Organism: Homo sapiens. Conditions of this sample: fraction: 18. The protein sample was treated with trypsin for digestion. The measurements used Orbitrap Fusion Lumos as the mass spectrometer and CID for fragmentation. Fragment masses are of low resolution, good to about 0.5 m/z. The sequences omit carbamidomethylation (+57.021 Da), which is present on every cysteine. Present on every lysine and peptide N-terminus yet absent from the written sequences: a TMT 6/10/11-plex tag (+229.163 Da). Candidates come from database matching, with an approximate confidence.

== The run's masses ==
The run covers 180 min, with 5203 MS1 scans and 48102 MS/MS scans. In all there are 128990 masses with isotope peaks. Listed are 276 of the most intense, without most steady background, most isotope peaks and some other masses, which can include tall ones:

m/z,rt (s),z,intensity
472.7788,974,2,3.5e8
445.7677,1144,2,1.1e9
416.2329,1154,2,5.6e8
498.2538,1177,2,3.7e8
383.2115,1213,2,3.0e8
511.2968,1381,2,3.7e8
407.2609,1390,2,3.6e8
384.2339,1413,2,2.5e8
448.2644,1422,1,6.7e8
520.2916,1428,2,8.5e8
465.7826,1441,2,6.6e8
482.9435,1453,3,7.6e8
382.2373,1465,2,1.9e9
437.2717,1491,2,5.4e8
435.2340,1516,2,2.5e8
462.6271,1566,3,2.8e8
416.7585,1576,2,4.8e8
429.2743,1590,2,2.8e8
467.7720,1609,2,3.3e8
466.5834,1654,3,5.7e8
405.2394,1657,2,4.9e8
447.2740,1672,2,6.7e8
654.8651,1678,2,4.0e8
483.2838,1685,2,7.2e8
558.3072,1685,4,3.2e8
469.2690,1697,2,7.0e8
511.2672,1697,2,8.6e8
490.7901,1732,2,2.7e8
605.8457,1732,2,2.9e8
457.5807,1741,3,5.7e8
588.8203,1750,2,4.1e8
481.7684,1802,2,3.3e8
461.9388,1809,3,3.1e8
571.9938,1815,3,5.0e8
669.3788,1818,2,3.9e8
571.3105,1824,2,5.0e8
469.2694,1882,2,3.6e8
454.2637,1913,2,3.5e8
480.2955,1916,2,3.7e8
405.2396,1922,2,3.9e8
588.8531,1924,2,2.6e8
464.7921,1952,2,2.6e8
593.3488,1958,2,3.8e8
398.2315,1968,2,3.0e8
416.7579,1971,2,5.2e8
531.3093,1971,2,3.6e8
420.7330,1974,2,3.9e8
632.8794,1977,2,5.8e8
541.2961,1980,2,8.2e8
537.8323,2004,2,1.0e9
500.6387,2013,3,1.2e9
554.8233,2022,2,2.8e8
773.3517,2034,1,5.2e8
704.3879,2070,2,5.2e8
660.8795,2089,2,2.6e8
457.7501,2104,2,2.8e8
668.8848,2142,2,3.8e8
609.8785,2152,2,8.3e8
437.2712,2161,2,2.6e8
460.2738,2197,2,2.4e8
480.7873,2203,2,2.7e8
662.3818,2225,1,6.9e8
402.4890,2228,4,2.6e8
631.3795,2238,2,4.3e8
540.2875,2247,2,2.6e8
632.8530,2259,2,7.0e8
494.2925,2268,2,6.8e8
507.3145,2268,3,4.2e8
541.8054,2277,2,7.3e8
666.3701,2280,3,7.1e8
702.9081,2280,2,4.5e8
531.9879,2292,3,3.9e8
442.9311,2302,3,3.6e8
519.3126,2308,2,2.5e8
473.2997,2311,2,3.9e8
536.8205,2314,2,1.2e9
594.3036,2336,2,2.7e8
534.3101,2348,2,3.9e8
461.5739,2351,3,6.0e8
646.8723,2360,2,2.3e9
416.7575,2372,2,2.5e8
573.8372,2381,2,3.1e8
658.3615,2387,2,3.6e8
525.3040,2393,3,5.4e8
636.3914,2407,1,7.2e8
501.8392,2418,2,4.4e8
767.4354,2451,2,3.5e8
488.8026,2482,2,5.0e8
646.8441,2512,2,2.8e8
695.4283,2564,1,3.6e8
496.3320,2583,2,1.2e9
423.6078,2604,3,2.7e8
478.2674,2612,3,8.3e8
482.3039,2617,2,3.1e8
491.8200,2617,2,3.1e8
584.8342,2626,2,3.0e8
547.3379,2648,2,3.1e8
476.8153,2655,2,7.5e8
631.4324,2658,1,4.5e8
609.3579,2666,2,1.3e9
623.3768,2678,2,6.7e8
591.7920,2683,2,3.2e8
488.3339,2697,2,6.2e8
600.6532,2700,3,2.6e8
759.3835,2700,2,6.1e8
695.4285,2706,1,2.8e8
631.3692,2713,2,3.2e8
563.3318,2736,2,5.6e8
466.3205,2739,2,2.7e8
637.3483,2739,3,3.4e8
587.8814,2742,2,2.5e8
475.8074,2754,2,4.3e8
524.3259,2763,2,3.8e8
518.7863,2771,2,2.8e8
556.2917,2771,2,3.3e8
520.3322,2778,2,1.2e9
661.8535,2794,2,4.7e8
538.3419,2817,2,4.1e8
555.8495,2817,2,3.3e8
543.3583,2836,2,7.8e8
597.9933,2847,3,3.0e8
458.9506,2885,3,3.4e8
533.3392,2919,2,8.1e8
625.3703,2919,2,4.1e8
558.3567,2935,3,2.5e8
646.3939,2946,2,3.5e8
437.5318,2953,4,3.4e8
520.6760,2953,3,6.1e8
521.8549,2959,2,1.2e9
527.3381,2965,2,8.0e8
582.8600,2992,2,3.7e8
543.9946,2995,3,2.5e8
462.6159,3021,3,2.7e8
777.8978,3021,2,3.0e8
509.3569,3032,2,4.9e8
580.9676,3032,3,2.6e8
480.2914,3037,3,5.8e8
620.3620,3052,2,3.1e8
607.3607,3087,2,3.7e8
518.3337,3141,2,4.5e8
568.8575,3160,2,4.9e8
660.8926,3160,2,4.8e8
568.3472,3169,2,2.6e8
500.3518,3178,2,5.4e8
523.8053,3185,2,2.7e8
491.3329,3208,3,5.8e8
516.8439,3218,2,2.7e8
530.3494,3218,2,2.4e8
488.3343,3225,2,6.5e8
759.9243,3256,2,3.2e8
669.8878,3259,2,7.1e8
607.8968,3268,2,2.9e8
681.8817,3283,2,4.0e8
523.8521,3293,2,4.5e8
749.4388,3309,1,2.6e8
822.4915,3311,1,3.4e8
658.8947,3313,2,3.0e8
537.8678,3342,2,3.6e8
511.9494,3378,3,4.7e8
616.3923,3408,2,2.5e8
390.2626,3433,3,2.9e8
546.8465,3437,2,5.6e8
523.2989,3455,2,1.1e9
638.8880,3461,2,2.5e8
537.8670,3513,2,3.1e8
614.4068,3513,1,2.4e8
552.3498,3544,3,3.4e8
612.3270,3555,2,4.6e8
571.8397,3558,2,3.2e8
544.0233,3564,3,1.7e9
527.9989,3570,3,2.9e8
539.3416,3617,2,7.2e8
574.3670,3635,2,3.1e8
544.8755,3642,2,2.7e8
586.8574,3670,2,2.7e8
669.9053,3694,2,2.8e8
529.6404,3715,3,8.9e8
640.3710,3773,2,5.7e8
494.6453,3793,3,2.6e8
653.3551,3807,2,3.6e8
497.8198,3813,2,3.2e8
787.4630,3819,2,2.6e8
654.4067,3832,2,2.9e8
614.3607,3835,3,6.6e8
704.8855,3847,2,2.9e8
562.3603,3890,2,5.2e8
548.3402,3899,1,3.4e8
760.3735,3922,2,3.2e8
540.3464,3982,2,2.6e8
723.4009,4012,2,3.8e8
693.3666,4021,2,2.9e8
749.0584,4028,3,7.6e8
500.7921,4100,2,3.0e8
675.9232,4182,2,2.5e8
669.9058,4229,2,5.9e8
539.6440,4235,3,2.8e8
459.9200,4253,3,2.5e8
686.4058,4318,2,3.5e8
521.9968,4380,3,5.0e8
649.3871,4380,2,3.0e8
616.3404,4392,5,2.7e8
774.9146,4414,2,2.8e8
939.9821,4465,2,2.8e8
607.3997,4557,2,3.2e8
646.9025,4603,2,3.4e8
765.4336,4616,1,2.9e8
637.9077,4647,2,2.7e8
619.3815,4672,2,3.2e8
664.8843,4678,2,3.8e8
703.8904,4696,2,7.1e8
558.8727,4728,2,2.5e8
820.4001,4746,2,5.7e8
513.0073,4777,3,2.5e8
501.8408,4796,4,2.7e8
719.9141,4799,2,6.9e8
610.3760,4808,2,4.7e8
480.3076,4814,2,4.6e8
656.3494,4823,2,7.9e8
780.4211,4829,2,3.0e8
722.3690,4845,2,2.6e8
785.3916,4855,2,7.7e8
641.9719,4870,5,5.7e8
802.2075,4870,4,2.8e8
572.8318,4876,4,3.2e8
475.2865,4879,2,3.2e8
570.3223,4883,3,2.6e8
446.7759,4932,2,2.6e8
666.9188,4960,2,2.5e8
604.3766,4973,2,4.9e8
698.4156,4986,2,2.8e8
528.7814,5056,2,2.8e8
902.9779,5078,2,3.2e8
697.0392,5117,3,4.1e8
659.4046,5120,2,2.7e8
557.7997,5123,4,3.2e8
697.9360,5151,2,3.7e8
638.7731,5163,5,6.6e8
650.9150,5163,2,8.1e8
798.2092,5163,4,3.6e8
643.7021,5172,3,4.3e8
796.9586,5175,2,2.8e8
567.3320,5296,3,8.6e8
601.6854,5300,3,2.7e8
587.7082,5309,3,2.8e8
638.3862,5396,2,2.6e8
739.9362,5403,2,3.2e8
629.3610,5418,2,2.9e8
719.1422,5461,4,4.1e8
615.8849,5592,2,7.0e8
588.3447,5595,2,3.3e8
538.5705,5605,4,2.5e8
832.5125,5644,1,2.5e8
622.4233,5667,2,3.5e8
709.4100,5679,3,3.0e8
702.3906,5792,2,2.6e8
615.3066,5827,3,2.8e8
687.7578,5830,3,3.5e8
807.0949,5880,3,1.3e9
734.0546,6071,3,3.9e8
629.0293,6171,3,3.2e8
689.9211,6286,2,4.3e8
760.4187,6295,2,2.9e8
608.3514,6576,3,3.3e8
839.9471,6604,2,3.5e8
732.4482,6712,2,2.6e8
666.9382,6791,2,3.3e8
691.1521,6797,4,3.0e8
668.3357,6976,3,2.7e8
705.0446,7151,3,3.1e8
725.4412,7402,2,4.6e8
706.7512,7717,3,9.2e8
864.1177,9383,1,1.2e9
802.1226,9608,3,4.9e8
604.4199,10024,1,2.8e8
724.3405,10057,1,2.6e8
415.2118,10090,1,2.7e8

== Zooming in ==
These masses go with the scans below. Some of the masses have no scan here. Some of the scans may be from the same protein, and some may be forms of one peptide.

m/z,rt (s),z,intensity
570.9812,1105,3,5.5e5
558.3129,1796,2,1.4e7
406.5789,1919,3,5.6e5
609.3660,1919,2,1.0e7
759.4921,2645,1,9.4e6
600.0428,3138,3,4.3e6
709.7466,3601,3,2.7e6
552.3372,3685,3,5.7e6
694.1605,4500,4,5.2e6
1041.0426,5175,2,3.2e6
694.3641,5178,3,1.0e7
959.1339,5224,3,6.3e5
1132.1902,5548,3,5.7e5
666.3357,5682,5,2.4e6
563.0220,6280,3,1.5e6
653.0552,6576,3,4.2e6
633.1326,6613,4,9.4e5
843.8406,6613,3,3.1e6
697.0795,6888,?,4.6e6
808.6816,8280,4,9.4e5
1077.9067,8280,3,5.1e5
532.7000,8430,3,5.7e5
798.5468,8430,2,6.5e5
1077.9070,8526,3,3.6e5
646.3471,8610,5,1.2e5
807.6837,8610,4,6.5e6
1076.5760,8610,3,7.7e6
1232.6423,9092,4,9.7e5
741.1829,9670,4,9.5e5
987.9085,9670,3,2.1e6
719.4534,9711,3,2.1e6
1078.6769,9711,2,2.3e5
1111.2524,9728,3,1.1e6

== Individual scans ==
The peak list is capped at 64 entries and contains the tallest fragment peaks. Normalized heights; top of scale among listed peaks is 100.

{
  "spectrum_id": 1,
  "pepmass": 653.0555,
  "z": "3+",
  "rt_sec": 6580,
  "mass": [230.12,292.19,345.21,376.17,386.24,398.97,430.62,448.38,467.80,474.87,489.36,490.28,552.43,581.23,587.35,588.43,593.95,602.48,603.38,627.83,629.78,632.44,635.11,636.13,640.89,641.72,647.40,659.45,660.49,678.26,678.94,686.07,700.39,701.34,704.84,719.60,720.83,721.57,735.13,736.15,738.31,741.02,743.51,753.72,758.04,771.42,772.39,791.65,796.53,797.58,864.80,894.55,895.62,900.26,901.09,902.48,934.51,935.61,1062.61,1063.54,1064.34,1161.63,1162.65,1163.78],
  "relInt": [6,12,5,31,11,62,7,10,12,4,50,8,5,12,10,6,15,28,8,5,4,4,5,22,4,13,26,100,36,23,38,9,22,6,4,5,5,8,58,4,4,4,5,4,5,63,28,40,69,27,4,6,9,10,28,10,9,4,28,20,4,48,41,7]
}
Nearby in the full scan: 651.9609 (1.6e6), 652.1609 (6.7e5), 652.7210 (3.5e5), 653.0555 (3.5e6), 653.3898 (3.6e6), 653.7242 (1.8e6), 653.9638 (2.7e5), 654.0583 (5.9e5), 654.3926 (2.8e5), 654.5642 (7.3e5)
Annotation: 376.17 = y1 +K, 489.36 = y2 +L, 602.48 = y3 +L, 659.45 = y4 +G, 796.53 = y5 +H, 398.97 = y5(2+), 895.62 = y6 +V, 448.38 = y6(2+), 593.95 = y8(2+) +YQ, 686.07 = y10(2+) +LA, 345.21 = b1 +D, 587.35 = b3 +LE, 700.39 = b4 +L, 771.42 = b5 +A, 386.24 = b5(2+), 934.51 = b6 +Y, 467.80 = b6(2+), 1062.61 = b7 +Q, 1161.63 = b8 +V, 581.23 = b8(2+), 678.26 = b10(2+) +HG, 735.13 = b11(2+) +L, 791.65 = b12(2+) +L, 640.89 = b9-18(2+), 647.40 = precursor-18(3+), 490.28 = y2+i, 603.38 = y3+i, 660.49 = y4+i, 701.34 = b4+i, 772.39 = b5+i, 797.58 = y5+i, 935.61 = b6+i, 1063.54 = b7+i, 1162.65 = b8+i
Sequence: DLELAYQVHGLLK
Estimated probability: 0.99

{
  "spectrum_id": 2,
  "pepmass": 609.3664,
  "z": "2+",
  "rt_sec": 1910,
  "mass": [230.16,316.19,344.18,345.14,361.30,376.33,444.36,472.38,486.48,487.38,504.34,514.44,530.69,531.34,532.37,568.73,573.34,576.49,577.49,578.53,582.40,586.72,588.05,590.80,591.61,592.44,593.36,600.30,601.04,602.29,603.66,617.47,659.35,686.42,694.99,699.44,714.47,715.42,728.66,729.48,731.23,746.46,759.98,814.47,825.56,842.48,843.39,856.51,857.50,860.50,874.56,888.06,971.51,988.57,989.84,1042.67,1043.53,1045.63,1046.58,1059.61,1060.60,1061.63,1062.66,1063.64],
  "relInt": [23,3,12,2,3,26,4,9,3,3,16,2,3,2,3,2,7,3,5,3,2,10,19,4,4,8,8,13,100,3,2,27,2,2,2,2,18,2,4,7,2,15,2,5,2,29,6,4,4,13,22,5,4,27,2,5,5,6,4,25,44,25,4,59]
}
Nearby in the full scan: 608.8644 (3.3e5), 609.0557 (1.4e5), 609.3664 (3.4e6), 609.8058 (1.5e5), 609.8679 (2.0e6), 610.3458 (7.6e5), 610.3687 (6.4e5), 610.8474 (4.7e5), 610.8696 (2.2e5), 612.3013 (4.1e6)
Annotation: 376.33 = y1 +K, 504.34 = y3 +AG, 617.47 = y4 +I, 860.50 = y6 +EN, 842.48 = b6, 825.56 = b6-17, 573.34 = a3, 814.47 = a6, 714.47 = b4 or y5-17, 600.30 = precursor-18(2+), 843.39 = b6+i
Sequence: QENIAGK
Estimated probability: 0.85

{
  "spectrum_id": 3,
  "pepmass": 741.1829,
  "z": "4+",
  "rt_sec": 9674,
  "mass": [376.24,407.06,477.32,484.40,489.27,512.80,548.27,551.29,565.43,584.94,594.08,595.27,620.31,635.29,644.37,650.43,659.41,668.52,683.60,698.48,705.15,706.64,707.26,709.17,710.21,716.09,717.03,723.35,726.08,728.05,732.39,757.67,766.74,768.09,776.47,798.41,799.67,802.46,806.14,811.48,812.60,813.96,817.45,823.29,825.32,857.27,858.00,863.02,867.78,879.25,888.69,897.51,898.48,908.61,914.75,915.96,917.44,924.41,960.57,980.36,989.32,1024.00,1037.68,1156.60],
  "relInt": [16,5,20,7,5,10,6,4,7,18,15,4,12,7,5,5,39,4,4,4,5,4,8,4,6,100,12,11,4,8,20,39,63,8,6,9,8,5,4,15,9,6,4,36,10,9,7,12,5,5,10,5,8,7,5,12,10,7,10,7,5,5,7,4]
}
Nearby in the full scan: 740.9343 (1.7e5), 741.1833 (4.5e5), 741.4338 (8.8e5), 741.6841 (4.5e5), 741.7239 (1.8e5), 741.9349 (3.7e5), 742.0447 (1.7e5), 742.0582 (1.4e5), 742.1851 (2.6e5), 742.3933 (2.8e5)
Annotation: 376.24 = y1 +K, 477.32 = y2 +T, 548.27 = y3 +A, 635.29 = y4 +S, 798.41 = y5 +Y, 766.74 = y12(2+), 823.29 = y13(2+) +L, 888.69 = y14(2+) +M, 917.44 = y15(2+) +G, 960.57 = y16(2+) +S, 989.32 = y17(2+) +G, 698.48 = b5, 811.48 = b6 +I, 898.48 = b7 +S, 594.08 = b11(2+), 659.41 = b12(2+) +M, 716.09 = b13(2+) +L, 757.67 = y12-18(2+), 812.60 = b6+i
Sequence: GAILNISSGSGMLPVPLLTIYSATK
Estimated probability: 0.99

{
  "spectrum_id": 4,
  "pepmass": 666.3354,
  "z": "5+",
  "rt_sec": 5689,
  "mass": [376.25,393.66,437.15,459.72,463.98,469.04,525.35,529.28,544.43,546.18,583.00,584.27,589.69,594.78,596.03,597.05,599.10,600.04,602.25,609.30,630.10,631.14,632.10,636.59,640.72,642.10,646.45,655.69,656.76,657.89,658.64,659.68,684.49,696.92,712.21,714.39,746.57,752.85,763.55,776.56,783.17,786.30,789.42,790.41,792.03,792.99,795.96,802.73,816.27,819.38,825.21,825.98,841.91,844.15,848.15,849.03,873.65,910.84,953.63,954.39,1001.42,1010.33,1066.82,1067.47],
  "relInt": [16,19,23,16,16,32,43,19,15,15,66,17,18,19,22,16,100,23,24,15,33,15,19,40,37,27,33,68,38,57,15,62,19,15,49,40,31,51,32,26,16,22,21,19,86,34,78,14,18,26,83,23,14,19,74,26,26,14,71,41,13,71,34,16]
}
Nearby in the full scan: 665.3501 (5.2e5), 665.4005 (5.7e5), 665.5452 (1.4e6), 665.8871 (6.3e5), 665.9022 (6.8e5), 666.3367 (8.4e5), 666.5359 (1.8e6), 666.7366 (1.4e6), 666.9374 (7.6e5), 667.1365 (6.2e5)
Annotation: 376.25 = y1 +K, 776.56 = y12(2+), 825.21 = y13(2+) +P, 583.00 = y14(3+) +P, 714.39 = y18(3+), 819.38 = y21(3+) +AED, 848.15 = y22(3+) +S, 529.28 = b3 +IGE, 786.30 = b5 +EQ, 792.03 = b13(2+), 953.63 = b16(2+) +PPE, 1010.33 = b17(2+) +L, 1066.82 = b18(2+) +L, 873.65 = y14(2+) or b6
Sequence: IGEEQSAEDAEDGPPELLFIHGGHTAK + a sodium ion in place of a proton (+21.982 Da) (site open)
Estimated probability: 0.90

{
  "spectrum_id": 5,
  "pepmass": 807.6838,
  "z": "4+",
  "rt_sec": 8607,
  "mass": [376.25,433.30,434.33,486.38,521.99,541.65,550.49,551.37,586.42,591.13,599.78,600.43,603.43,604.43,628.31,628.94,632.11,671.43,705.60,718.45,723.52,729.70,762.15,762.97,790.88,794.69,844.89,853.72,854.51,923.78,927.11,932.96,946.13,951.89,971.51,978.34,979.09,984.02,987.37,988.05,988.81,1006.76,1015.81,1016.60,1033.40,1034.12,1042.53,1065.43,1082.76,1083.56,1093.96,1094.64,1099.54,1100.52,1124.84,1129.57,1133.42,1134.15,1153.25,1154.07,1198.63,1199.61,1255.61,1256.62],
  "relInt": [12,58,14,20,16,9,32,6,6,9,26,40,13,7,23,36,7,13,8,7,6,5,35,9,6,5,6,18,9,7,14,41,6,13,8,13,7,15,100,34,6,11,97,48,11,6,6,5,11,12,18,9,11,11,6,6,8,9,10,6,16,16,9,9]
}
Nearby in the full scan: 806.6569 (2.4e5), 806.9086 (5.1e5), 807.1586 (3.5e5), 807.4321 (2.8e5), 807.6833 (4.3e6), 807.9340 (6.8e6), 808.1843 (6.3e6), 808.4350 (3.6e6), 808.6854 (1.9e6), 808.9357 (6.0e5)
Annotation: 376.25 = y1 +K, 433.30 = y2 +G, 603.43 = y4 +GI, 718.45 = y5 +D, 632.11 = y11(2+), 853.72 = y15(2+), 987.37 = y18(2+) +PGL, 1015.81 = y19(2+) +G, 1065.43 = y20(2+) +V, 1093.96 = y21(2+) +G, 671.43 = b4, 971.51 = b7 +GNE, 1042.53 = b8 +A, 521.99 = b8(2+), 1099.54 = b9 +G, 550.49 = b9(2+), 1198.63 = b10 +V, 705.60 = b13(2+) +GPG, 762.15 = b14(2+) +L, 1033.40 = b19(2+), 1082.76 = b20(2+) +V, 1133.42 = b21(2+) +T, 586.42 = y4-17, 1006.76 = y19-18(2+), 1255.61 = b11 or b24(2+), 434.33 = y2+i, 604.43 = y4+i
Sequence: VWGVGNEAGVGPGLGEWAVVTGSTDGIGK
Estimated probability: 0.90

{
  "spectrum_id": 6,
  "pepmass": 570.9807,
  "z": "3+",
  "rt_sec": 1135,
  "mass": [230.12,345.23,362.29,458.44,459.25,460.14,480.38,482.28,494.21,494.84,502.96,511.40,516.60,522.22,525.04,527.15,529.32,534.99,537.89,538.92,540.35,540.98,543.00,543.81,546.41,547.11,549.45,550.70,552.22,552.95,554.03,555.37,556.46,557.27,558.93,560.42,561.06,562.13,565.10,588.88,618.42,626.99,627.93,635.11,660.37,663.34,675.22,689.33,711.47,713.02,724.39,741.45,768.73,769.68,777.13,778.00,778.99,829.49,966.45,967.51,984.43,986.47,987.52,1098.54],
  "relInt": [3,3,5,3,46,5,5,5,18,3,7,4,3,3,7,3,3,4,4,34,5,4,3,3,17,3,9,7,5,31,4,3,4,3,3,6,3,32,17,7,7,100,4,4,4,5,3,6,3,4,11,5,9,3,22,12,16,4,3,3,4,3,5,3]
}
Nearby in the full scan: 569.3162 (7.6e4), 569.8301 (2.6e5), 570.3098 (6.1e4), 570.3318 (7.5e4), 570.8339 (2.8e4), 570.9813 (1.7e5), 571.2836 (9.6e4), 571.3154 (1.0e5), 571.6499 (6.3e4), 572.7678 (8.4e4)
Annotation: 724.39 = y7, 626.99 = y11(2+), 713.02 = y13(2+) +GN[Deamidated], 459.25 = b3 +GGN[Deamidated], 987.52 = b7, 494.21 = b7(2+), 543.00 = b8(2+) +P, 663.34 = b11(2+) +PSG, 768.73 = b13(2+) +PN, 565.10 = precursor-18(3+), 460.14 = b3+i
Sequence: GGN[Deamidated]GGGKPPSGPNR
Estimated probability: 0.90

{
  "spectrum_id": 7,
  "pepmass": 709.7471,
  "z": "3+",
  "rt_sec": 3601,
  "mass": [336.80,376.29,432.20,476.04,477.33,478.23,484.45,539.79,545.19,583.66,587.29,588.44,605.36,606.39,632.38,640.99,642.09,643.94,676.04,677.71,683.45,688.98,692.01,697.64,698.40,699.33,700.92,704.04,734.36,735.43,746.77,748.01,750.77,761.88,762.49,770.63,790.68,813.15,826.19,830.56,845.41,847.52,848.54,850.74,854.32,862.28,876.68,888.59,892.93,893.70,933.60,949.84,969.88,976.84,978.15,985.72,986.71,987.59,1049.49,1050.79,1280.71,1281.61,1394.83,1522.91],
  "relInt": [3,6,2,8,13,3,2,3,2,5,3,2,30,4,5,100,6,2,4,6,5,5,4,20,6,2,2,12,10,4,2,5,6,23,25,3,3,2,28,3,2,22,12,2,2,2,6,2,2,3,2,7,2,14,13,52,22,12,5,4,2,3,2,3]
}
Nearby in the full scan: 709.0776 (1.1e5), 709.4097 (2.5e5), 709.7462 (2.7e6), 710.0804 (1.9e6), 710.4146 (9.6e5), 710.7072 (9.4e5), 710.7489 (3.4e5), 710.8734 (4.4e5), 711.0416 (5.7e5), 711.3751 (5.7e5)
Annotation: 376.29 = y1 +K, 477.33 = y2 +T, 605.36 = y3 +Q, 734.36 = y4 +E, 847.52 = y5 +L, 1049.49 = y7 +SD, 476.04 = b4(2+), 539.79 = b5(2+) +Q, 1280.71 = b7 +SD, 640.99 = b7(2+), 697.64 = b8(2+) +L, 1522.91 = b9 +E, 761.88 = b9(2+), 826.19 = b10(2+) +Q, 876.68 = b11(2+) +T, 587.29 = y3-18, 830.56 = y5-17, 683.45 = b2-17, 704.04 = precursor-18(3+), 478.23 = y2+i, 606.39 = y3+i, 735.43 = y4+i, 848.54 = y5+i
Sequence: LKYSQSDLEQTK
Estimated probability: 0.99

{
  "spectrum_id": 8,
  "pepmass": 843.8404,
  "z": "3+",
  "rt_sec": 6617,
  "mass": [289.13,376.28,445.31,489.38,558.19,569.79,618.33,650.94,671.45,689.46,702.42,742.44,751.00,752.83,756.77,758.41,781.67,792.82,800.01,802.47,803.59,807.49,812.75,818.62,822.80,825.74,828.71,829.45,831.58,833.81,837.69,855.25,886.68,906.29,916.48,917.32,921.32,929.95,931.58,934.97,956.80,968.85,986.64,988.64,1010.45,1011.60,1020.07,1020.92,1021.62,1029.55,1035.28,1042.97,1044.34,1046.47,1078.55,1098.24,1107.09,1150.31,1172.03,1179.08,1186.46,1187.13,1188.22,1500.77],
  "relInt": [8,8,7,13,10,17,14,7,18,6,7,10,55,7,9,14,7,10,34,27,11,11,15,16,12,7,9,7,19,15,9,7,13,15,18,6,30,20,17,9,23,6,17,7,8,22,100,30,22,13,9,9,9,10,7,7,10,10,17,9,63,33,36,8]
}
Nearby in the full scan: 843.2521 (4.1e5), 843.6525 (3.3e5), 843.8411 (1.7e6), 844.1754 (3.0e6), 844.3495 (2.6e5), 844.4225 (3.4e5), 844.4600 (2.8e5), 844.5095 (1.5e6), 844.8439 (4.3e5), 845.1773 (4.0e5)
Annotation: 376.28 = y1 +K, 489.38 = y2 +L, 618.33 = y3 +E, 689.46 = y4 +A, 802.47 = y5 +L, 931.58 = y6 +E, 1046.47 = y7 +D, 702.42 = y8(2+) +K, 1500.77 = y9 +P, 751.00 = y9(2+), 807.49 = y10(2+) +L, 886.68 = y12(2+) +GT, 929.95 = y13(2+) +S, 986.64 = y14(2+) +L, 1042.97 = y15(2+) +I, 1107.09 = y16(2+) +Q, 445.31 = b2 +SQ, 558.19 = b3 +I, 671.45 = b4 +L, 758.41 = b5 +S, 916.48 = b7 +GT, 1029.55 = b8 +L, 800.01 = b11(2+) +PKD, 956.80 = b14(2+) +ELA, 1098.24 = y16-18(2+), 1011.60 = b8-18, 289.13 = a1, 921.32 = b13(2+) or y13-18(2+), 803.59 = y5+i, 917.32 = b7+i
Sequence: SQILSGTLPKDELAELK
Estimated probability: 0.99

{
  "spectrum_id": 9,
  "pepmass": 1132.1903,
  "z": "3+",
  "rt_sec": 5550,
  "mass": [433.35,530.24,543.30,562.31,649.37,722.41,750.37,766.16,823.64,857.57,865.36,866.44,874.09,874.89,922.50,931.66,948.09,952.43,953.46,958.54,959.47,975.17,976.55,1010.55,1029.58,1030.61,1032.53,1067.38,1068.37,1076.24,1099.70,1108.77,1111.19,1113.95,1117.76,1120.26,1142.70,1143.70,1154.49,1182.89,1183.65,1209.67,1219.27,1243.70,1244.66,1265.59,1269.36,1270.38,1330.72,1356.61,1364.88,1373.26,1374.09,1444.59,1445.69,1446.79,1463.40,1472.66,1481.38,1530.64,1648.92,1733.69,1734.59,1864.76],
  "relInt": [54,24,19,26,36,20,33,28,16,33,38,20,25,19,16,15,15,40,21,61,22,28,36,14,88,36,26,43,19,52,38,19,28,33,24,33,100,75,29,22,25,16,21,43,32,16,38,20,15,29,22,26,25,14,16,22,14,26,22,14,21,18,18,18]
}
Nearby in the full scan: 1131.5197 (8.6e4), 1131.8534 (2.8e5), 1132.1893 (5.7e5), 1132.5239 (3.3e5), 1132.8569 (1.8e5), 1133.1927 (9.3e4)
Annotation: 433.35 = y2 +GK, 562.31 = y3 +E, 649.37 = y4 +S, 750.37 = y5 +T, 865.36 = y6 +D, 952.43 = y7 +S, 1067.38 = y8 +D, 1154.49 = y9 +S, 1356.61 = y11 +SD, 722.41 = y12(2+) +S, 1530.64 = y13 +S, 823.64 = y14(2+) +D, 874.09 = y15(2+) +T, 931.66 = y16(2+) +D, 975.17 = y17(2+) +S, 1032.53 = y18(2+) +D, 1076.24 = y19(2+) +S, 1182.89 = y21(2+) +LT, 543.30 = b3 +EAL, 857.57 = b6 +SNL, 958.54 = b7 +T, 1029.58 = b8 +A, 1142.70 = b9 +L, 1243.70 = b10 +T, 1330.72 = b11 +S, 1445.69 = b12 +D, 1120.26 = b20(2+), 1373.26 = b25(2+), 1481.38 = b27(2+) +SE, 922.50 = y16-18(2+), 1209.67 = y22-18(2+), 1010.55 = b18-18(2+), 1269.36 = y23(2+) or y10, 866.44 = y6+i, 953.46 = y7+i, 959.47 = b7+i, 1030.61 = b8+i, 1068.37 = y8+i, 1143.70 = b9+i, 1244.66 = b10+i
Sequence: EALSNLTALTSDSDTDSSSDSDSDTSEGK via the M+1 peak
Estimated probability: 0.99

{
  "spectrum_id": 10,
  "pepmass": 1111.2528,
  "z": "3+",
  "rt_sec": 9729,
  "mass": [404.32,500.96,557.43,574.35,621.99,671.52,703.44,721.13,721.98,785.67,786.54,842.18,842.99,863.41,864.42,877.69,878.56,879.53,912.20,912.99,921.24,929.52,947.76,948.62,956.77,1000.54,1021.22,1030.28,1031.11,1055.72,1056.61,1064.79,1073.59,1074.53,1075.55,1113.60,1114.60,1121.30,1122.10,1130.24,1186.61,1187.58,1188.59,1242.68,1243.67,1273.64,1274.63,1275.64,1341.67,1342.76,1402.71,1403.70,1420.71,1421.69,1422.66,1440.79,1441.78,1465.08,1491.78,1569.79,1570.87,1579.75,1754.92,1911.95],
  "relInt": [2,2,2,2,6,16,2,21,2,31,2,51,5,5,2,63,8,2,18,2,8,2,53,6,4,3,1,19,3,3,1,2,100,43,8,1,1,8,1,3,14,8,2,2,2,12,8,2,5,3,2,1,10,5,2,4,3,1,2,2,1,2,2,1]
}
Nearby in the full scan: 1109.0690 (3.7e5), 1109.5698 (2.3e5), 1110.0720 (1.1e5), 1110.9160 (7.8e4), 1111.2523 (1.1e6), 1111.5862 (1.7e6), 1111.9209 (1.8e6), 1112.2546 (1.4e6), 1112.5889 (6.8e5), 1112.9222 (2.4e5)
Annotation: 574.35 = y5, 863.41 = y7 +CE, 1186.61 = y10 +LPI, 1273.64 = y11 +S, 1420.71 = y12 +F, 1491.78 = y13 +A, 929.52 = b7, 1000.54 = b8 +A, 1113.60 = b9 +I, 1242.68 = b10 +E, 621.99 = b10(2+), 1341.67 = b11 +V, 671.52 = b11(2+), 1440.79 = b12 +V, 721.13 = b12(2+), 1569.79 = b13 +E, 785.67 = b13(2+), 842.18 = b14(2+) +L, 877.69 = b15(2+) +A, 921.24 = b16(2+) +S, 956.77 = b17(2+) +A, 1030.28 = b18(2+) +F, 1130.24 = b20(2+) +SL, 912.20 = b16-18(2+), 947.76 = b17-18(2+), 1064.79 = b19-18(2+), 1121.30 = b20-18(2+), 1073.59 = y9 or b19(2+), 864.42 = y7+i, 1187.58 = y10+i, 1243.67 = b10+i, 1274.63 = y11+i, 1342.76 = b11+i, 1421.69 = y12+i, 1441.78 = b12+i, 1570.87 = b13+i
Sequence: VSNSPSQAIEVVELASAFSLPICEGLTQR
Estimated probability: 0.99

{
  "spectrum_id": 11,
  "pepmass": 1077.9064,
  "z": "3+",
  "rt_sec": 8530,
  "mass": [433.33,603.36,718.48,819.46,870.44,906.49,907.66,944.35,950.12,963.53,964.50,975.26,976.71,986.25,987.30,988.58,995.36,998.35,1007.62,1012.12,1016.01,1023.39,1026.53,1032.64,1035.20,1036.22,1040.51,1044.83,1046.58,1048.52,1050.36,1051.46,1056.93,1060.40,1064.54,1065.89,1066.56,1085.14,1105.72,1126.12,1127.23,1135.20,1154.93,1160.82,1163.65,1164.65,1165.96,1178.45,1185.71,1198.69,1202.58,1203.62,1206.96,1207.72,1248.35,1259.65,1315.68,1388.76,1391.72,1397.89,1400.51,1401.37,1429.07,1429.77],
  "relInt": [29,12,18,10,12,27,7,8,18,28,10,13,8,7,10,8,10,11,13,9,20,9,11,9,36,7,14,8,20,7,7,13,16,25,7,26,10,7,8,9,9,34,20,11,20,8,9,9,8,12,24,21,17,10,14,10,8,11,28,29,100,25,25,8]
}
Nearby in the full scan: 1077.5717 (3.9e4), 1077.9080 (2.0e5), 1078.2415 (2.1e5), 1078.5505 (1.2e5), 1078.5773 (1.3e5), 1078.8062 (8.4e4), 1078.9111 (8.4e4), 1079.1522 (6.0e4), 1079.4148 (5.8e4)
Annotation: 433.33 = y2 +GK, 603.36 = y4 +GI, 718.48 = y5 +D, 819.46 = y6 +T, 906.49 = y7 +S, 963.53 = y8 +G, 1064.54 = y9 +T, 1163.65 = y10 +V, 987.30 = y18(2+), 1016.01 = y19(2+) +G, 1046.58 = b8, 1202.58 = b10 +GV, 1259.65 = b11 +G, 950.12 = b17(2+), 1035.20 = b19(2+) +AV, 1135.20 = b21(2+) +VT, 1400.51 = b27(2+), 1429.07 = b28(2+) +G, 976.71 = b18-18(2+), 1126.12 = b21-18(2+), 907.66 = y7+i, 964.50 = y8+i, 1164.65 = y10+i, 1203.62 = b10+i
Sequence: VW[Trp->Kynurenin]GVGNEAGVGPGLGEWAVVTGSTDGIGK
Estimated probability: 0.35

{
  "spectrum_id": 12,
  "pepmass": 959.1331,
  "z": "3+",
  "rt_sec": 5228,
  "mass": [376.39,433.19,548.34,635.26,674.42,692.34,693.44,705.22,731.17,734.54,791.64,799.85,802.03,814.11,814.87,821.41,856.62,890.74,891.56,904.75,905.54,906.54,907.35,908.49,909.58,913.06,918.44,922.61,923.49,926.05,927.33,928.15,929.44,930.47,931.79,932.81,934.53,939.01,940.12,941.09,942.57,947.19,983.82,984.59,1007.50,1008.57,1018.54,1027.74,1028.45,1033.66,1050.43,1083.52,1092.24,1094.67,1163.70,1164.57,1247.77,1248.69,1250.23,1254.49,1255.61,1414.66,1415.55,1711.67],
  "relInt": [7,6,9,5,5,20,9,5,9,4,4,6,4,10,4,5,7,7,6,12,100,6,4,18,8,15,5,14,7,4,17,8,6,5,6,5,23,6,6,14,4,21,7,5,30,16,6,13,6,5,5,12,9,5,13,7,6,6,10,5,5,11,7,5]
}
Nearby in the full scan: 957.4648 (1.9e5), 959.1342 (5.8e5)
Annotation: 376.39 = y1 +K, 433.19 = y2 +G, 548.34 = y3 +N[Deamidated], 635.26 = y4 +S, 692.34 = y5 +G, 821.41 = y6 +E, 922.61 = y7 +T, 1050.43 = y8 +Q, 1163.70 = y9 +L, 731.17 = y12(2+) +PAE, 934.53 = y15(2+) +SCC, 908.49 = b6, 1007.50 = b7 +V, 1094.67 = b8 +S, 1254.49 = b9 +C, 1414.66 = b10 +C, 1711.67 = b13 +PAE, 856.62 = b13(2+), 913.06 = b14(2+) +L, 1027.74 = b16(2+) +QT, 1092.24 = b17(2+) +E, 1250.23 = b21(2+), 674.42 = y5-18, 905.54 = y7-17, 802.03 = y13-18(2+), 1018.54 = b16-18(2+), 693.44 = y5+i, 906.54 = y7-17+i, 909.58 = b6+i, 923.49 = y7+i, 1008.57 = b7+i, 1164.57 = y9+i, 1255.61 = b9+i, 1415.55 = b10+i
Sequence: EFTTTVVSCCPAELQTEGSN[Deamidated]GK via the M+1 peak
Estimated probability: 0.80

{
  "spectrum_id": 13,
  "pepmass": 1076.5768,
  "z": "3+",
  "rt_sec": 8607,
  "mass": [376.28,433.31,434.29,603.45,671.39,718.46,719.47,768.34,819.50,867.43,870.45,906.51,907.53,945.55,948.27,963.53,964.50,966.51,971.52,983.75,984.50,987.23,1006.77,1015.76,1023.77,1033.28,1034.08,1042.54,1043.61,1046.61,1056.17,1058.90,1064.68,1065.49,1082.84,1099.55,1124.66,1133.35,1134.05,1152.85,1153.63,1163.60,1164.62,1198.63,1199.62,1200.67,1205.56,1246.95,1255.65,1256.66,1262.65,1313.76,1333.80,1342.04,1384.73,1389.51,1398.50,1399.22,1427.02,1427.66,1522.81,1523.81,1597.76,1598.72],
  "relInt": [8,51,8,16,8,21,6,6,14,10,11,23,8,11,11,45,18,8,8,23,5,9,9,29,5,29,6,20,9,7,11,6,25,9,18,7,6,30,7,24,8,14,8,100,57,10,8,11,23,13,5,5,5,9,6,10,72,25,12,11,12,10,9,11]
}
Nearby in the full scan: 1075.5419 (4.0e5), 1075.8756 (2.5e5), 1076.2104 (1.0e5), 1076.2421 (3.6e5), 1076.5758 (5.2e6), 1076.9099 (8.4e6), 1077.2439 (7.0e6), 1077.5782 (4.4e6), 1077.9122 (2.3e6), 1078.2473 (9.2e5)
Same neutral mass as scan 5, at another charge and at about the same time. The peaks in common include scan 5's b20(2+), b21(2+), y1, y2, y4, y5, y18(2+) and y19(2+).
Annotation: 376.28 = y1 +K, 433.31 = y2 +G, 603.45 = y4 +GI, 718.46 = y5 +D, 819.50 = y6 +T, 906.51 = y7 +S, 963.53 = y8 +G, 1064.68 = y9 +T, 1163.60 = y10 +V, 1262.65 = y11 +V, 1333.80 = y12 +A, 987.23 = y18(2+), 1015.76 = y19(2+) +G, 671.39 = b4, 971.52 = b7 +GNE, 1042.54 = b8 +A, 1099.55 = b9 +G, 1198.63 = b10 +V, 1522.81 = b14, 948.27 = b17(2+) +GEW, 983.75 = b18(2+) +A, 1033.28 = b19(2+) +V, 1082.84 = b20(2+) +V, 1133.35 = b21(2+) +T, 1342.04 = b26(2+), 1398.50 = b27(2+) +I, 1427.02 = b28(2+) +G, 945.55 = y8-18, 1046.61 = y9-18, 1006.77 = y19-18(2+), 1056.17 = y20-18(2+), 1152.85 = b22-18(2+), 1255.65 = b11 or b24(2+), 434.29 = y2+i, 719.47 = y5+i, 907.53 = y7+i, 964.50 = y8+i, 1043.61 = b8+i, 1065.49 = y9+i, 1164.62 = y10+i, 1199.62 = b10+i, 1523.81 = b14+i
Sequence: VWGVGNEAGVGPGLGEWAVVTGSTDGIGK
Estimated probability: 0.99

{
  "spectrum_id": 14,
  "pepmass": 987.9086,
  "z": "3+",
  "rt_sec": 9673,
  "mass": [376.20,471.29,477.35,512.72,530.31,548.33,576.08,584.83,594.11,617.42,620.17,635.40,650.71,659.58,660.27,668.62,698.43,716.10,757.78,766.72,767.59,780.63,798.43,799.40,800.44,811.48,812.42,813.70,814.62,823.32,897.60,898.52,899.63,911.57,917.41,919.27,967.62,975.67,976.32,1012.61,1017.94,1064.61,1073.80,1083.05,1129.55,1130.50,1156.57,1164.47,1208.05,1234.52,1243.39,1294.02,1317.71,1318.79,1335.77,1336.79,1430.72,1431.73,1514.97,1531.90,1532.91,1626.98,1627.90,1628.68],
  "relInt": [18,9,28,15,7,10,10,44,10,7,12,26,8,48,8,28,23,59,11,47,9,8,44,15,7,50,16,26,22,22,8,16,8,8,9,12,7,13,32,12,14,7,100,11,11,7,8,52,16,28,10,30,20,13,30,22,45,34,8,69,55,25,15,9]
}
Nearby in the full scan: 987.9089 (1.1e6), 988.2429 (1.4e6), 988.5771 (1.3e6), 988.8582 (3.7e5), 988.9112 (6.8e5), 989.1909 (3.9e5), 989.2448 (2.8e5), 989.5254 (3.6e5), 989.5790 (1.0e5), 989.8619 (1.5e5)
Same neutral mass as scan 3, in a different charge state and at about the same time. Shared peaks include that scan's y1, y2, y3, y4, y5, y12(2+), y13(2+) and y15(2+).
Annotation: 376.20 = y1 +K, 477.35 = y2 +T, 548.33 = y3 +A, 635.40 = y4 +S, 798.43 = y5 +Y, 911.57 = y6 +I, 1012.61 = y7 +T, 1335.77 = y10 +PLL, 668.62 = y10(2+), 1531.90 = y12 +PV, 766.72 = y12(2+), 823.32 = y13(2+) +L, 917.41 = y15(2+) +GM, 471.29 = b3 +GAI, 698.43 = b5 +LN, 811.48 = b6 +I, 898.52 = b7 +S, 1129.55 = b10 +SGS, 1317.71 = b12 +GM, 659.58 = b12(2+), 1430.72 = b13 +L, 716.10 = b13(2+), 919.27 = b17(2+), 975.67 = b18(2+) +L, 1083.05 = b20(2+) +TI, 1164.47 = b21(2+) +Y, 1208.05 = b22(2+) +S, 1243.39 = b23(2+) +A, 530.31 = y3-18, 617.42 = y4-18, 1514.97 = y12-17, 967.62 = b8-18, 1073.80 = b20-18(2+), 1294.02 = b24(2+) or y23-18(2+), 1626.98 = b15 or y13-18, 799.40 = y5+i, 812.42 = b6+i, 899.63 = b7+i, 1130.50 = b10+i, 1336.79 = y10+i, 1431.73 = b13+i, 1532.91 = y12+i
Sequence: GAILNISSGSGMLPVPLLTIYSATK
Estimated probability: 0.99

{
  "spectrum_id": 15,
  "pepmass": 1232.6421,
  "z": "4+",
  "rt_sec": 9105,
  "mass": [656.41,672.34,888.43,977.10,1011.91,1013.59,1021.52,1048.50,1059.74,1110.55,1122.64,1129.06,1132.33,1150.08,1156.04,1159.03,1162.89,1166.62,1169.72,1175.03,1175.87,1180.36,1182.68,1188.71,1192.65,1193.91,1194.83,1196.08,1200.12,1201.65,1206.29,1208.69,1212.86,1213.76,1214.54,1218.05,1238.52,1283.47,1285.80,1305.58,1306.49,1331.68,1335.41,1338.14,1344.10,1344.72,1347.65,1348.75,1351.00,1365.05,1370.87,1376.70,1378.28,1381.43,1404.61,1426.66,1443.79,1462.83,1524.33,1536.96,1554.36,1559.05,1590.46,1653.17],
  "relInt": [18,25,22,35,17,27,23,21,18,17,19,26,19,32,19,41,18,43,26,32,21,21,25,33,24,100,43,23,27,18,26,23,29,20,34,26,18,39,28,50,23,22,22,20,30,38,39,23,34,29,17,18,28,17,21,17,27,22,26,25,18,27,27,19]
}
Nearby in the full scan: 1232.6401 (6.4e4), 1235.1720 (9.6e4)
Annotation: 1238.52 = y17(2+), 1021.52 = y20(3+) +LKD, 1059.74 = y21(3+) +D, 1156.04 = y23(3+) +CE, 1305.58 = y27(3+), 656.41 = b4, 1013.59 = b7 +EID, 1443.79 = b11-18, 1193.91 = y24(3+) or b25(3+), 1331.68 = y9-17 or b10-17
Sequence: EALIEIDYGDLCEDLKDAQAEEEIKQEMNTLQQK via the M+1 peak
Estimated probability: 0.45

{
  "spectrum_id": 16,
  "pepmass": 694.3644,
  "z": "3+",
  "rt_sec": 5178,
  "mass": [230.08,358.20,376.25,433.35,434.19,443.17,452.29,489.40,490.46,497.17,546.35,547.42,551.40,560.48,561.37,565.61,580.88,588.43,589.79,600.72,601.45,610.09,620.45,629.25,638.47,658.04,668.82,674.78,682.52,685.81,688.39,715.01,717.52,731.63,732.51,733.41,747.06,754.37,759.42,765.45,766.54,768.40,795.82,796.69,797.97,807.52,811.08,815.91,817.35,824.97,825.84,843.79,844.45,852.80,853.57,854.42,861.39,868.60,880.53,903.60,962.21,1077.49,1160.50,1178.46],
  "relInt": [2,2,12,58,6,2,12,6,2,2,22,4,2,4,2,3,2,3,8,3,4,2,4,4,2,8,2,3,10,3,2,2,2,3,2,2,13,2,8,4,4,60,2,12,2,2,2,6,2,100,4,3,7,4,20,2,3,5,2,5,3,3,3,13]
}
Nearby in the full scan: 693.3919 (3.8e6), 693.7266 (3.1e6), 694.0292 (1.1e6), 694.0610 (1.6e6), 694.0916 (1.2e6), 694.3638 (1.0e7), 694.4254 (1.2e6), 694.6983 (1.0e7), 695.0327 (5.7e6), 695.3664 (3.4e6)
Annotation: 376.25 = y1 +K, 433.35 = y2 +G, 546.35 = y3 +I, 903.60 = y6 +PLF, 452.29 = y6(2+), 560.48 = y8(2+) +DT, 861.39 = b6, 1077.49 = b8 +TD, 1178.46 = b9 +T, 589.79 = b9(2+), 768.40 = b12(2+) +PLF, 824.97 = b13(2+) +I, 853.57 = b14(2+) +G, 1160.50 = b9-18, 629.25 = b10-18(2+), 685.81 = b11-18(2+), 759.42 = b12-18(2+), 815.91 = b13-18(2+), 434.19 = y2+i, 547.42 = y3+i
Sequence: GSNEEDTDTPLFIGK
Estimated probability: 0.99

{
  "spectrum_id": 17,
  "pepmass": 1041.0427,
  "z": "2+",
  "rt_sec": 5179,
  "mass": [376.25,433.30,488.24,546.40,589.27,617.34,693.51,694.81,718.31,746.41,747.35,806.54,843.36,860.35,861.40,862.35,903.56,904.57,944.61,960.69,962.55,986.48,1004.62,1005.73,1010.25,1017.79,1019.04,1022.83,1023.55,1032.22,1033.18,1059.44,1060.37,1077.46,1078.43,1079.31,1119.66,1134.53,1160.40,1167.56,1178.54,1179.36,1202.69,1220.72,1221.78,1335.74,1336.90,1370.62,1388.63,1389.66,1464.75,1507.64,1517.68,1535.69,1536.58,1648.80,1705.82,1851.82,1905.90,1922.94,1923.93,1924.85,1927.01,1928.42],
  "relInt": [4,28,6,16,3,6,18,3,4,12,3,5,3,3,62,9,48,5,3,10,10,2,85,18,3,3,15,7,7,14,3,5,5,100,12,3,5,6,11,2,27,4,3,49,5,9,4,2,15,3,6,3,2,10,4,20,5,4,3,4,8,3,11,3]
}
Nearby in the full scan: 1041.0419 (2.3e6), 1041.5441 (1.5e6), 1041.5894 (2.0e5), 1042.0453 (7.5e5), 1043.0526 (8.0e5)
The same neutral mass as scan 16, in a different charge state and at about the same time. Shared peaks include scan 16's b6, b8, b9, y1, y2, y3 and y6.
Annotation: 376.25 = y1 +K, 433.30 = y2 +G, 546.40 = y3 +I, 693.51 = y4 +F, 806.54 = y5 +L, 903.56 = y6 +P, 1004.62 = y7 +T, 1119.66 = y8 +D, 1220.72 = y9 +T, 1335.74 = y10 +D, 1464.75 = y11 +E, 488.24 = b3 +GSN, 617.34 = b4 +E, 746.41 = b5 +E, 861.40 = b6 +D, 962.55 = b7 +T, 1077.46 = b8 +D, 1178.54 = b9 +T, 1388.63 = b11 +PL, 1535.69 = b12 +F, 1648.80 = b13 +I, 1705.82 = b14 +G, 1202.69 = y9-18, 843.36 = b6-18, 1059.44 = b8-18, 1160.40 = b9-18, 1370.62 = b11-18, 1517.68 = b12-18, 589.27 = a4, 718.31 = a5, 1507.64 = a12, 1032.22 = precursor-18(2+), 747.35 = b5+i, 862.35 = b6+i, 904.57 = y6+i, 1005.73 = y7+i, 1078.43 = b8+i, 1179.36 = b9+i, 1221.78 = y9+i, 1336.90 = y10+i, 1389.66 = b11+i, 1536.58 = b12+i
Sequence: GSNEEDTDTPLFIGK
Estimated probability: 0.99

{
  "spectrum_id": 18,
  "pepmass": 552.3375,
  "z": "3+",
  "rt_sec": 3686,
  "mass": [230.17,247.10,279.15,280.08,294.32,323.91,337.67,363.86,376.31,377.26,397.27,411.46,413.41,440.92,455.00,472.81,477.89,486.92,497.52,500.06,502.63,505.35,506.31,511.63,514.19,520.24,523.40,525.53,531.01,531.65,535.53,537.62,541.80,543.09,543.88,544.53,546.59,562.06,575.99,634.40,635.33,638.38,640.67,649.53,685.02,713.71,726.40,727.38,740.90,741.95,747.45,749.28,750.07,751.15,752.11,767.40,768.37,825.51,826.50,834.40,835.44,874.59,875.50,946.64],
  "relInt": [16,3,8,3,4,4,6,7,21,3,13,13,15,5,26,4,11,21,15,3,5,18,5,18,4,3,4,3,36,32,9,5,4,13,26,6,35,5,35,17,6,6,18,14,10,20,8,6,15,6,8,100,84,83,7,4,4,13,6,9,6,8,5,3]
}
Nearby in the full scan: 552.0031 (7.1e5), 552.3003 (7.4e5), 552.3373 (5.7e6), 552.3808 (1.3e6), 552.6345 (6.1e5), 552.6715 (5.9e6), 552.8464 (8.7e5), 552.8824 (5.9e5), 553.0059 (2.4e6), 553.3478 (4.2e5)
Annotation: 376.31 = y1 +K, 505.35 = y2 +E, 634.40 = y3 +E, 747.45 = y4 +L, 834.40 = y5 +S, 411.46 = b3(2+) +KSF, 455.00 = b4(2+) +S, 511.63 = b5(2+) +L, 575.99 = b6(2+) +E, 640.67 = b7(2+) +E, 546.59 = precursor-18(3+), 377.26 = y1+i, 506.31 = y2+i, 635.33 = y3+i, 835.44 = y5+i
Sequence: KSFSLEEK
Estimated probability: 0.99

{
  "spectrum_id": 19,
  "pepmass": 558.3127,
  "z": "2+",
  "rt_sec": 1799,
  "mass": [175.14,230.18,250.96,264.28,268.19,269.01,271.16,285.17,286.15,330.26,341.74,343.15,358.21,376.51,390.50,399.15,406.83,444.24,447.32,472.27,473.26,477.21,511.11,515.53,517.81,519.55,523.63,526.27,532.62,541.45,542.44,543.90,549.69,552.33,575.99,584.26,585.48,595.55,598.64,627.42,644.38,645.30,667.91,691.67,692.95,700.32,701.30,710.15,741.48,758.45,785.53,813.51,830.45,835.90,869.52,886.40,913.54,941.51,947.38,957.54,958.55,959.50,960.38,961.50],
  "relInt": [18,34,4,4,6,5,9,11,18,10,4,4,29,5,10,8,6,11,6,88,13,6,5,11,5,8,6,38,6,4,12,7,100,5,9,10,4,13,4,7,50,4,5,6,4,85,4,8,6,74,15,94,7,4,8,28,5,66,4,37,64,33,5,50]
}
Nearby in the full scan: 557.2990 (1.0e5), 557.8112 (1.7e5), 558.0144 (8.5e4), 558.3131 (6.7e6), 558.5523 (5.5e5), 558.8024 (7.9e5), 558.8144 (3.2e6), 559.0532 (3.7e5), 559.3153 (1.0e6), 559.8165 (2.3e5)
Annotation: 175.14 = y1 +R, 644.38 = y5, 758.45 = y6 +N, 358.21 = b1 +Q, 472.27 = b2 +N, 700.32 = b4 +PM, 813.51 = b5 +I, 941.51 = b6 +Q, 285.17 = y2-18, 286.15 = y2-17, 399.15 = y3-17, 627.42 = y5-17, 741.48 = y6-17, 552.33 = b3-17, 330.26 = a1, 444.24 = a2, 541.45 = a3, 913.54 = a6, 549.69 = precursor-18(2+), 473.26 = b2+i, 645.30 = y5+i, 701.30 = b4+i
Sequence: QNPMIQR
Estimated probability: 0.95

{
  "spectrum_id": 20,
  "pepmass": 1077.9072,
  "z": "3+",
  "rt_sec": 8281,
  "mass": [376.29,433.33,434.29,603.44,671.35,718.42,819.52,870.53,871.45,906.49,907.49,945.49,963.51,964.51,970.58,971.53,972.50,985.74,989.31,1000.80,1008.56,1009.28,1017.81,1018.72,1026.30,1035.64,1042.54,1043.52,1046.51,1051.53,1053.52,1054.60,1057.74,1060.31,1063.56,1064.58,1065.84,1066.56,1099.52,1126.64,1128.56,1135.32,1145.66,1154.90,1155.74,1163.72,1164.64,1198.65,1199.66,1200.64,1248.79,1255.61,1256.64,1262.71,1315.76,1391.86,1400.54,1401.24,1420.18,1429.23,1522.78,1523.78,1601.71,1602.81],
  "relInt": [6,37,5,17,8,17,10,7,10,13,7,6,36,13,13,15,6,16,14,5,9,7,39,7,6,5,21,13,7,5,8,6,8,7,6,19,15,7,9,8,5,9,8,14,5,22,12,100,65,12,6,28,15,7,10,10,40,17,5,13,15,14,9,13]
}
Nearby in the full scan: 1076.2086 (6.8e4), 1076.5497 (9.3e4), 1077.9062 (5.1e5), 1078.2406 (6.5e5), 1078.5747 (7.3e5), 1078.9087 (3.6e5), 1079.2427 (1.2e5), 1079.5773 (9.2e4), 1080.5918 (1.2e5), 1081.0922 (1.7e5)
Relative to scan 13, this peptide measures about 3.99 Da heavier. Shared peaks include scan 13's y2, y4, y5, y6, y7, y8, y9 and y11. Moved by the same mass, divided by the ion's charge: that scan's b18(2+) to 985.74, b21(2+) to 1135.32, b27(2+) to 1400.54, y18(2+) to 989.31, y19(2+) to 1017.81.
Annotation: 376.29 = y1 +K, 433.33 = y2 +G, 603.44 = y4 +GI, 718.42 = y5 +D, 819.52 = y6 +T, 906.49 = y7 +S, 963.51 = y8 +G, 1064.58 = y9 +T, 1262.71 = y11 +VV, 1523.78 = y13 +W[Trp->Kynurenin]A, 989.31 = y18(2+), 1017.81 = y19(2+) +G, 671.35 = b4, 971.53 = b7 +GNE, 1042.54 = b8 +A, 1099.52 = b9 +G, 1198.65 = b10 +V, 1255.61 = b11 +G, 1522.78 = b14 +PGL, 985.74 = b18(2+), 1135.32 = b21(2+) +VVT, 1400.54 = b27(2+), 945.49 = y8-18, 1046.51 = y9-18, 1145.66 = y10-18, 1008.56 = y19-18(2+), 1248.79 = b24-18(2+), 1163.72 = y10 or b22(2+), 434.29 = y2+i, 907.49 = y7+i, 964.51 = y8+i, 972.50 = b7+i, 1043.52 = b8+i, 1199.66 = b10+i, 1256.64 = b11+i
Sequence: VWGVGNEAGVGPGLGEW[Trp->Kynurenin]AVVTGSTDGIGK
Estimated probability: 0.85

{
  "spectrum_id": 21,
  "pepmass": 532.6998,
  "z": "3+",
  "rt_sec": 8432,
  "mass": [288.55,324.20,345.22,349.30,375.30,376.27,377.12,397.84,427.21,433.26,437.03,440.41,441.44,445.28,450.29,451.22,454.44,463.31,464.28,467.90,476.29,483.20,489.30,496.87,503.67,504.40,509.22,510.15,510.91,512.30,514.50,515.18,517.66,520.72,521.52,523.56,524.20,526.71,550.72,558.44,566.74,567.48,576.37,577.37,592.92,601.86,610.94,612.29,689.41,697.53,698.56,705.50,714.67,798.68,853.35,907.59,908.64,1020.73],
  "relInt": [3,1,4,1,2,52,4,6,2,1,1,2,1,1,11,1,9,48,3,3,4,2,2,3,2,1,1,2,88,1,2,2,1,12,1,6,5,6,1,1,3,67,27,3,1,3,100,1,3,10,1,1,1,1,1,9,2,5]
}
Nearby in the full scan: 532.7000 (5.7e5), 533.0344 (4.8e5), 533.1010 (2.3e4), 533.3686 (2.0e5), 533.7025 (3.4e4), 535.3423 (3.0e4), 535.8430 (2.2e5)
Annotation: 376.27 = y1 +K, 463.31 = y2 +S, 576.37 = y3 +I, 689.41 = y4 +I, 345.22 = y4(2+), 450.29 = y6(2+) +PL, 697.53 = b4, 397.84 = b5(2+) +P, 907.59 = b6 +L, 454.44 = b6(2+), 1020.73 = b7 +I, 510.91 = b7(2+), 567.48 = b8(2+) +I, 610.94 = b9(2+) +S, 601.86 = b9-18(2+), 526.71 = precursor-18(3+), 377.12 = y1+i, 464.28 = y2+i, 577.37 = y3+i, 698.56 = b4+i, 908.64 = b6+i
Sequence: QIILPLIISK
Estimated probability: 0.99

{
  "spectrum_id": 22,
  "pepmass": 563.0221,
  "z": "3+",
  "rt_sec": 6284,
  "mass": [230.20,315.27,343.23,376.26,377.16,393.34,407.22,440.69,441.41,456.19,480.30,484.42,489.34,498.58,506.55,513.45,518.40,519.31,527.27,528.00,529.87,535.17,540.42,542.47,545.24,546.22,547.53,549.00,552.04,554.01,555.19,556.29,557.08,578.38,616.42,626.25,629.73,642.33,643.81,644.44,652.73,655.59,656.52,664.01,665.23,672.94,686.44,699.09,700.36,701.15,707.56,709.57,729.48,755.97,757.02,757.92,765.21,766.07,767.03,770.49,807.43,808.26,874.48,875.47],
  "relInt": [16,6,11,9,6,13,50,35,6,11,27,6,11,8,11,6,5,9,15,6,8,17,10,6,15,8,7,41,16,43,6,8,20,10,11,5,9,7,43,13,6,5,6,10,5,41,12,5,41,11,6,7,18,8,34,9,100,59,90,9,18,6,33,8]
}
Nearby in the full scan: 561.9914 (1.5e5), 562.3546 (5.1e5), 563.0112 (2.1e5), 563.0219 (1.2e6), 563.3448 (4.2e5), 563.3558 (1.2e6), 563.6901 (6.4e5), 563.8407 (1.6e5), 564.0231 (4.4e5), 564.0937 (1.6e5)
Annotation: 874.48 = y8, 616.42 = y9(2+) +K, 672.94 = y10(2+) +L, 343.23 = b1 +L, 407.22 = b3(2+) +LK, 484.42 = b5(2+) +PG, 578.38 = b7(2+) +GM, 643.81 = b8(2+) +M, 700.36 = b9(2+) +L, 757.02 = b10(2+) +L, 315.27 = a1, 456.19 = b2 or b4(2+), 557.08 = precursor-18(3+), 875.47 = y8+i
Sequence: LLKPGGMMLLR
Estimated probability: 0.99

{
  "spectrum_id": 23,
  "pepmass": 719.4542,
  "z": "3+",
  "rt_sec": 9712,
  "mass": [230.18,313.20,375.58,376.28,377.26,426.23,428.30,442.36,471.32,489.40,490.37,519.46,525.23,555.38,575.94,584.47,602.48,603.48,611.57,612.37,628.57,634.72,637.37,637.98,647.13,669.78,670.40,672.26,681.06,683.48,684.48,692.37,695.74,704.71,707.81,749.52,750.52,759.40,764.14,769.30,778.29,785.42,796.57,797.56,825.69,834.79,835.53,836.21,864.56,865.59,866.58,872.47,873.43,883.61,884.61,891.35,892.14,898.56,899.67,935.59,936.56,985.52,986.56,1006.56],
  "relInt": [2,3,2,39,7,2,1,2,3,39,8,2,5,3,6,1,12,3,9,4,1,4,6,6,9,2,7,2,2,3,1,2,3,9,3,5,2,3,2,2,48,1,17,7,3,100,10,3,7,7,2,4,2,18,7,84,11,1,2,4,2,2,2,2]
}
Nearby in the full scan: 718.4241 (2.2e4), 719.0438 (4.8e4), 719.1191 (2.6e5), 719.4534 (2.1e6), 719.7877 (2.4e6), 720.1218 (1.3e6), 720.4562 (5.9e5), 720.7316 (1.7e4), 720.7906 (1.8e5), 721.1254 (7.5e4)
Annotation: 376.28 = y1 +K, 489.40 = y2 +L, 602.48 = y3 +L, 749.52 = y4 +F, 864.56 = y5 +D, 935.59 = y6 +A, 1006.56 = y7 +A, 637.37 = y10(2+) +PGL, 681.06 = y11(2+) +S, 442.36 = b2 +VL, 555.38 = b3 +I, 683.48 = b5 +GA, 796.57 = b6 +L, 883.61 = b7 +S, 519.46 = b9(2+) +PG, 575.94 = b10(2+) +L, 611.57 = b11(2+) +A, 647.13 = b12(2+) +A, 704.71 = b13(2+) +D, 778.29 = b14(2+) +F, 834.79 = b15(2+) +L, 891.35 = b16(2+) +L, 471.32 = y2-18, 377.26 = y1+i, 490.37 = y2+i, 603.48 = y3+i, 684.48 = b5+i, 750.52 = y4+i, 797.56 = b6+i, 884.61 = b7+i, 936.56 = y6+i
Sequence: VLIGALSPGLAADFLLK
Estimated probability: 0.99

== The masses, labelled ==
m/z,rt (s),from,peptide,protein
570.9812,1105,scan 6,GGN[Deamidated]GGGKPPSGPNR,STAG2
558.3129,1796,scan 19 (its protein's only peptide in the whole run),QNPMIQR,POLR3F (rests on one peptide)
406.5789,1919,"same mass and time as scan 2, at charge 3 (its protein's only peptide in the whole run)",QENIAGK,BCL11B (rests on one peptide)
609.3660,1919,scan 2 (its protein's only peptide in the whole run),QENIAGK,BCL11B (rests on one peptide)
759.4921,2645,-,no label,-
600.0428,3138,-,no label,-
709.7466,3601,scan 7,LKYSQSDLEQTK,SMC1A
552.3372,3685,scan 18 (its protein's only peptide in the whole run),KSFSLEEK,PINX1 (rests on one peptide)
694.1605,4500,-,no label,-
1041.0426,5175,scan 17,GSNEEDTDTPLFIGK,SMCHD1
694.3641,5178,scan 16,GSNEEDTDTPLFIGK,SMCHD1
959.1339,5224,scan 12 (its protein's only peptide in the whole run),EFTTTVVSCCPAELQTEGSN[Deamidated]GK via the M+1 peak (uncertain),"AARSD1, if the peptide is right (rests on one peptide)"
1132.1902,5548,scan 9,EALSNLTALTSDSDTDSSSDSDSDTSEGK via the M+1 peak,PTCD3
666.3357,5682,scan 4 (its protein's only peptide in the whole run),IGEEQSAEDAEDGPPELLFIHGGHTAK + a sodium ion in place of a proton (+21.982 Da) (site open),RBBP7 (rests on one peptide)
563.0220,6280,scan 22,LLKPGGMMLLR,METTL2A
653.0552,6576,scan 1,DLELAYQVHGLLK,PTCD3
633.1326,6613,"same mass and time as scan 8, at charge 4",SQILSGTLPKDELAELK,DOCK5
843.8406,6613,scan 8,SQILSGTLPKDELAELK,DOCK5
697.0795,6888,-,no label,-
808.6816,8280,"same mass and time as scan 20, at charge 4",VWGVGNEAGVGPGLGEW[Trp->Kynurenin]AVVTGSTDGIGK,HSD17B12
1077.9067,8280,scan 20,VWGVGNEAGVGPGLGEW[Trp->Kynurenin]AVVTGSTDGIGK,HSD17B12
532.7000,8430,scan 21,QIILPLIISK,SLC33A1
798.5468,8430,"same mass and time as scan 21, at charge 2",QIILPLIISK,SLC33A1
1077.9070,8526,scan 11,VW[Trp->Kynurenin]GVGNEAGVGPGLGEWAVVTGSTDGIGK (only a guess),"HSD17B12, if the peptide is right"
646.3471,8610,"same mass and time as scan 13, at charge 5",VWGVGNEAGVGPGLGEWAVVTGSTDGIGK,HSD17B12
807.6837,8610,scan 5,VWGVGNEAGVGPGLGEWAVVTGSTDGIGK,HSD17B12
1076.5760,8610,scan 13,VWGVGNEAGVGPGLGEWAVVTGSTDGIGK,HSD17B12
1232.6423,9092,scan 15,EALIEIDYGDLCEDLKDAQAEEEIKQEMNTLQQK via the M+1 peak (only a guess),"SMC1A, if the peptide is right"
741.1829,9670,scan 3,GAILNISSGSGMLPVPLLTIYSATK,HSD17B12
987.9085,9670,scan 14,GAILNISSGSGMLPVPLLTIYSATK,HSD17B12
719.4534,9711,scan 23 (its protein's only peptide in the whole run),VLIGALSPGLAADFLLK,MMAA (rests on one peptide)
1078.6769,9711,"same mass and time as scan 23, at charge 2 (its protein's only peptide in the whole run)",VLIGALSPGLAADFLLK,MMAA (rests on one peptide)
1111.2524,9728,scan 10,VSNSPSQAIEVVELASAFSLPICEGLTQR,PTCD3

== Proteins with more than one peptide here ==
- Scans 1, 9 and 10: 3 peptides of Small ribosomal subunit protein mS39 (PTCD3, Q96EY7). These scans cover residues 428-440, 620-648 and 661-689 of its 689 residues.
- Scans 3, 5, 13, 14 and 20: 2 peptides of Very-long-chain 3-oxoacyl-CoA reductase (HSD17B12, Q53GQ0). These scans cover residues 36-64 and 182-206 of its 312 residues. Scan 11 may belong here too.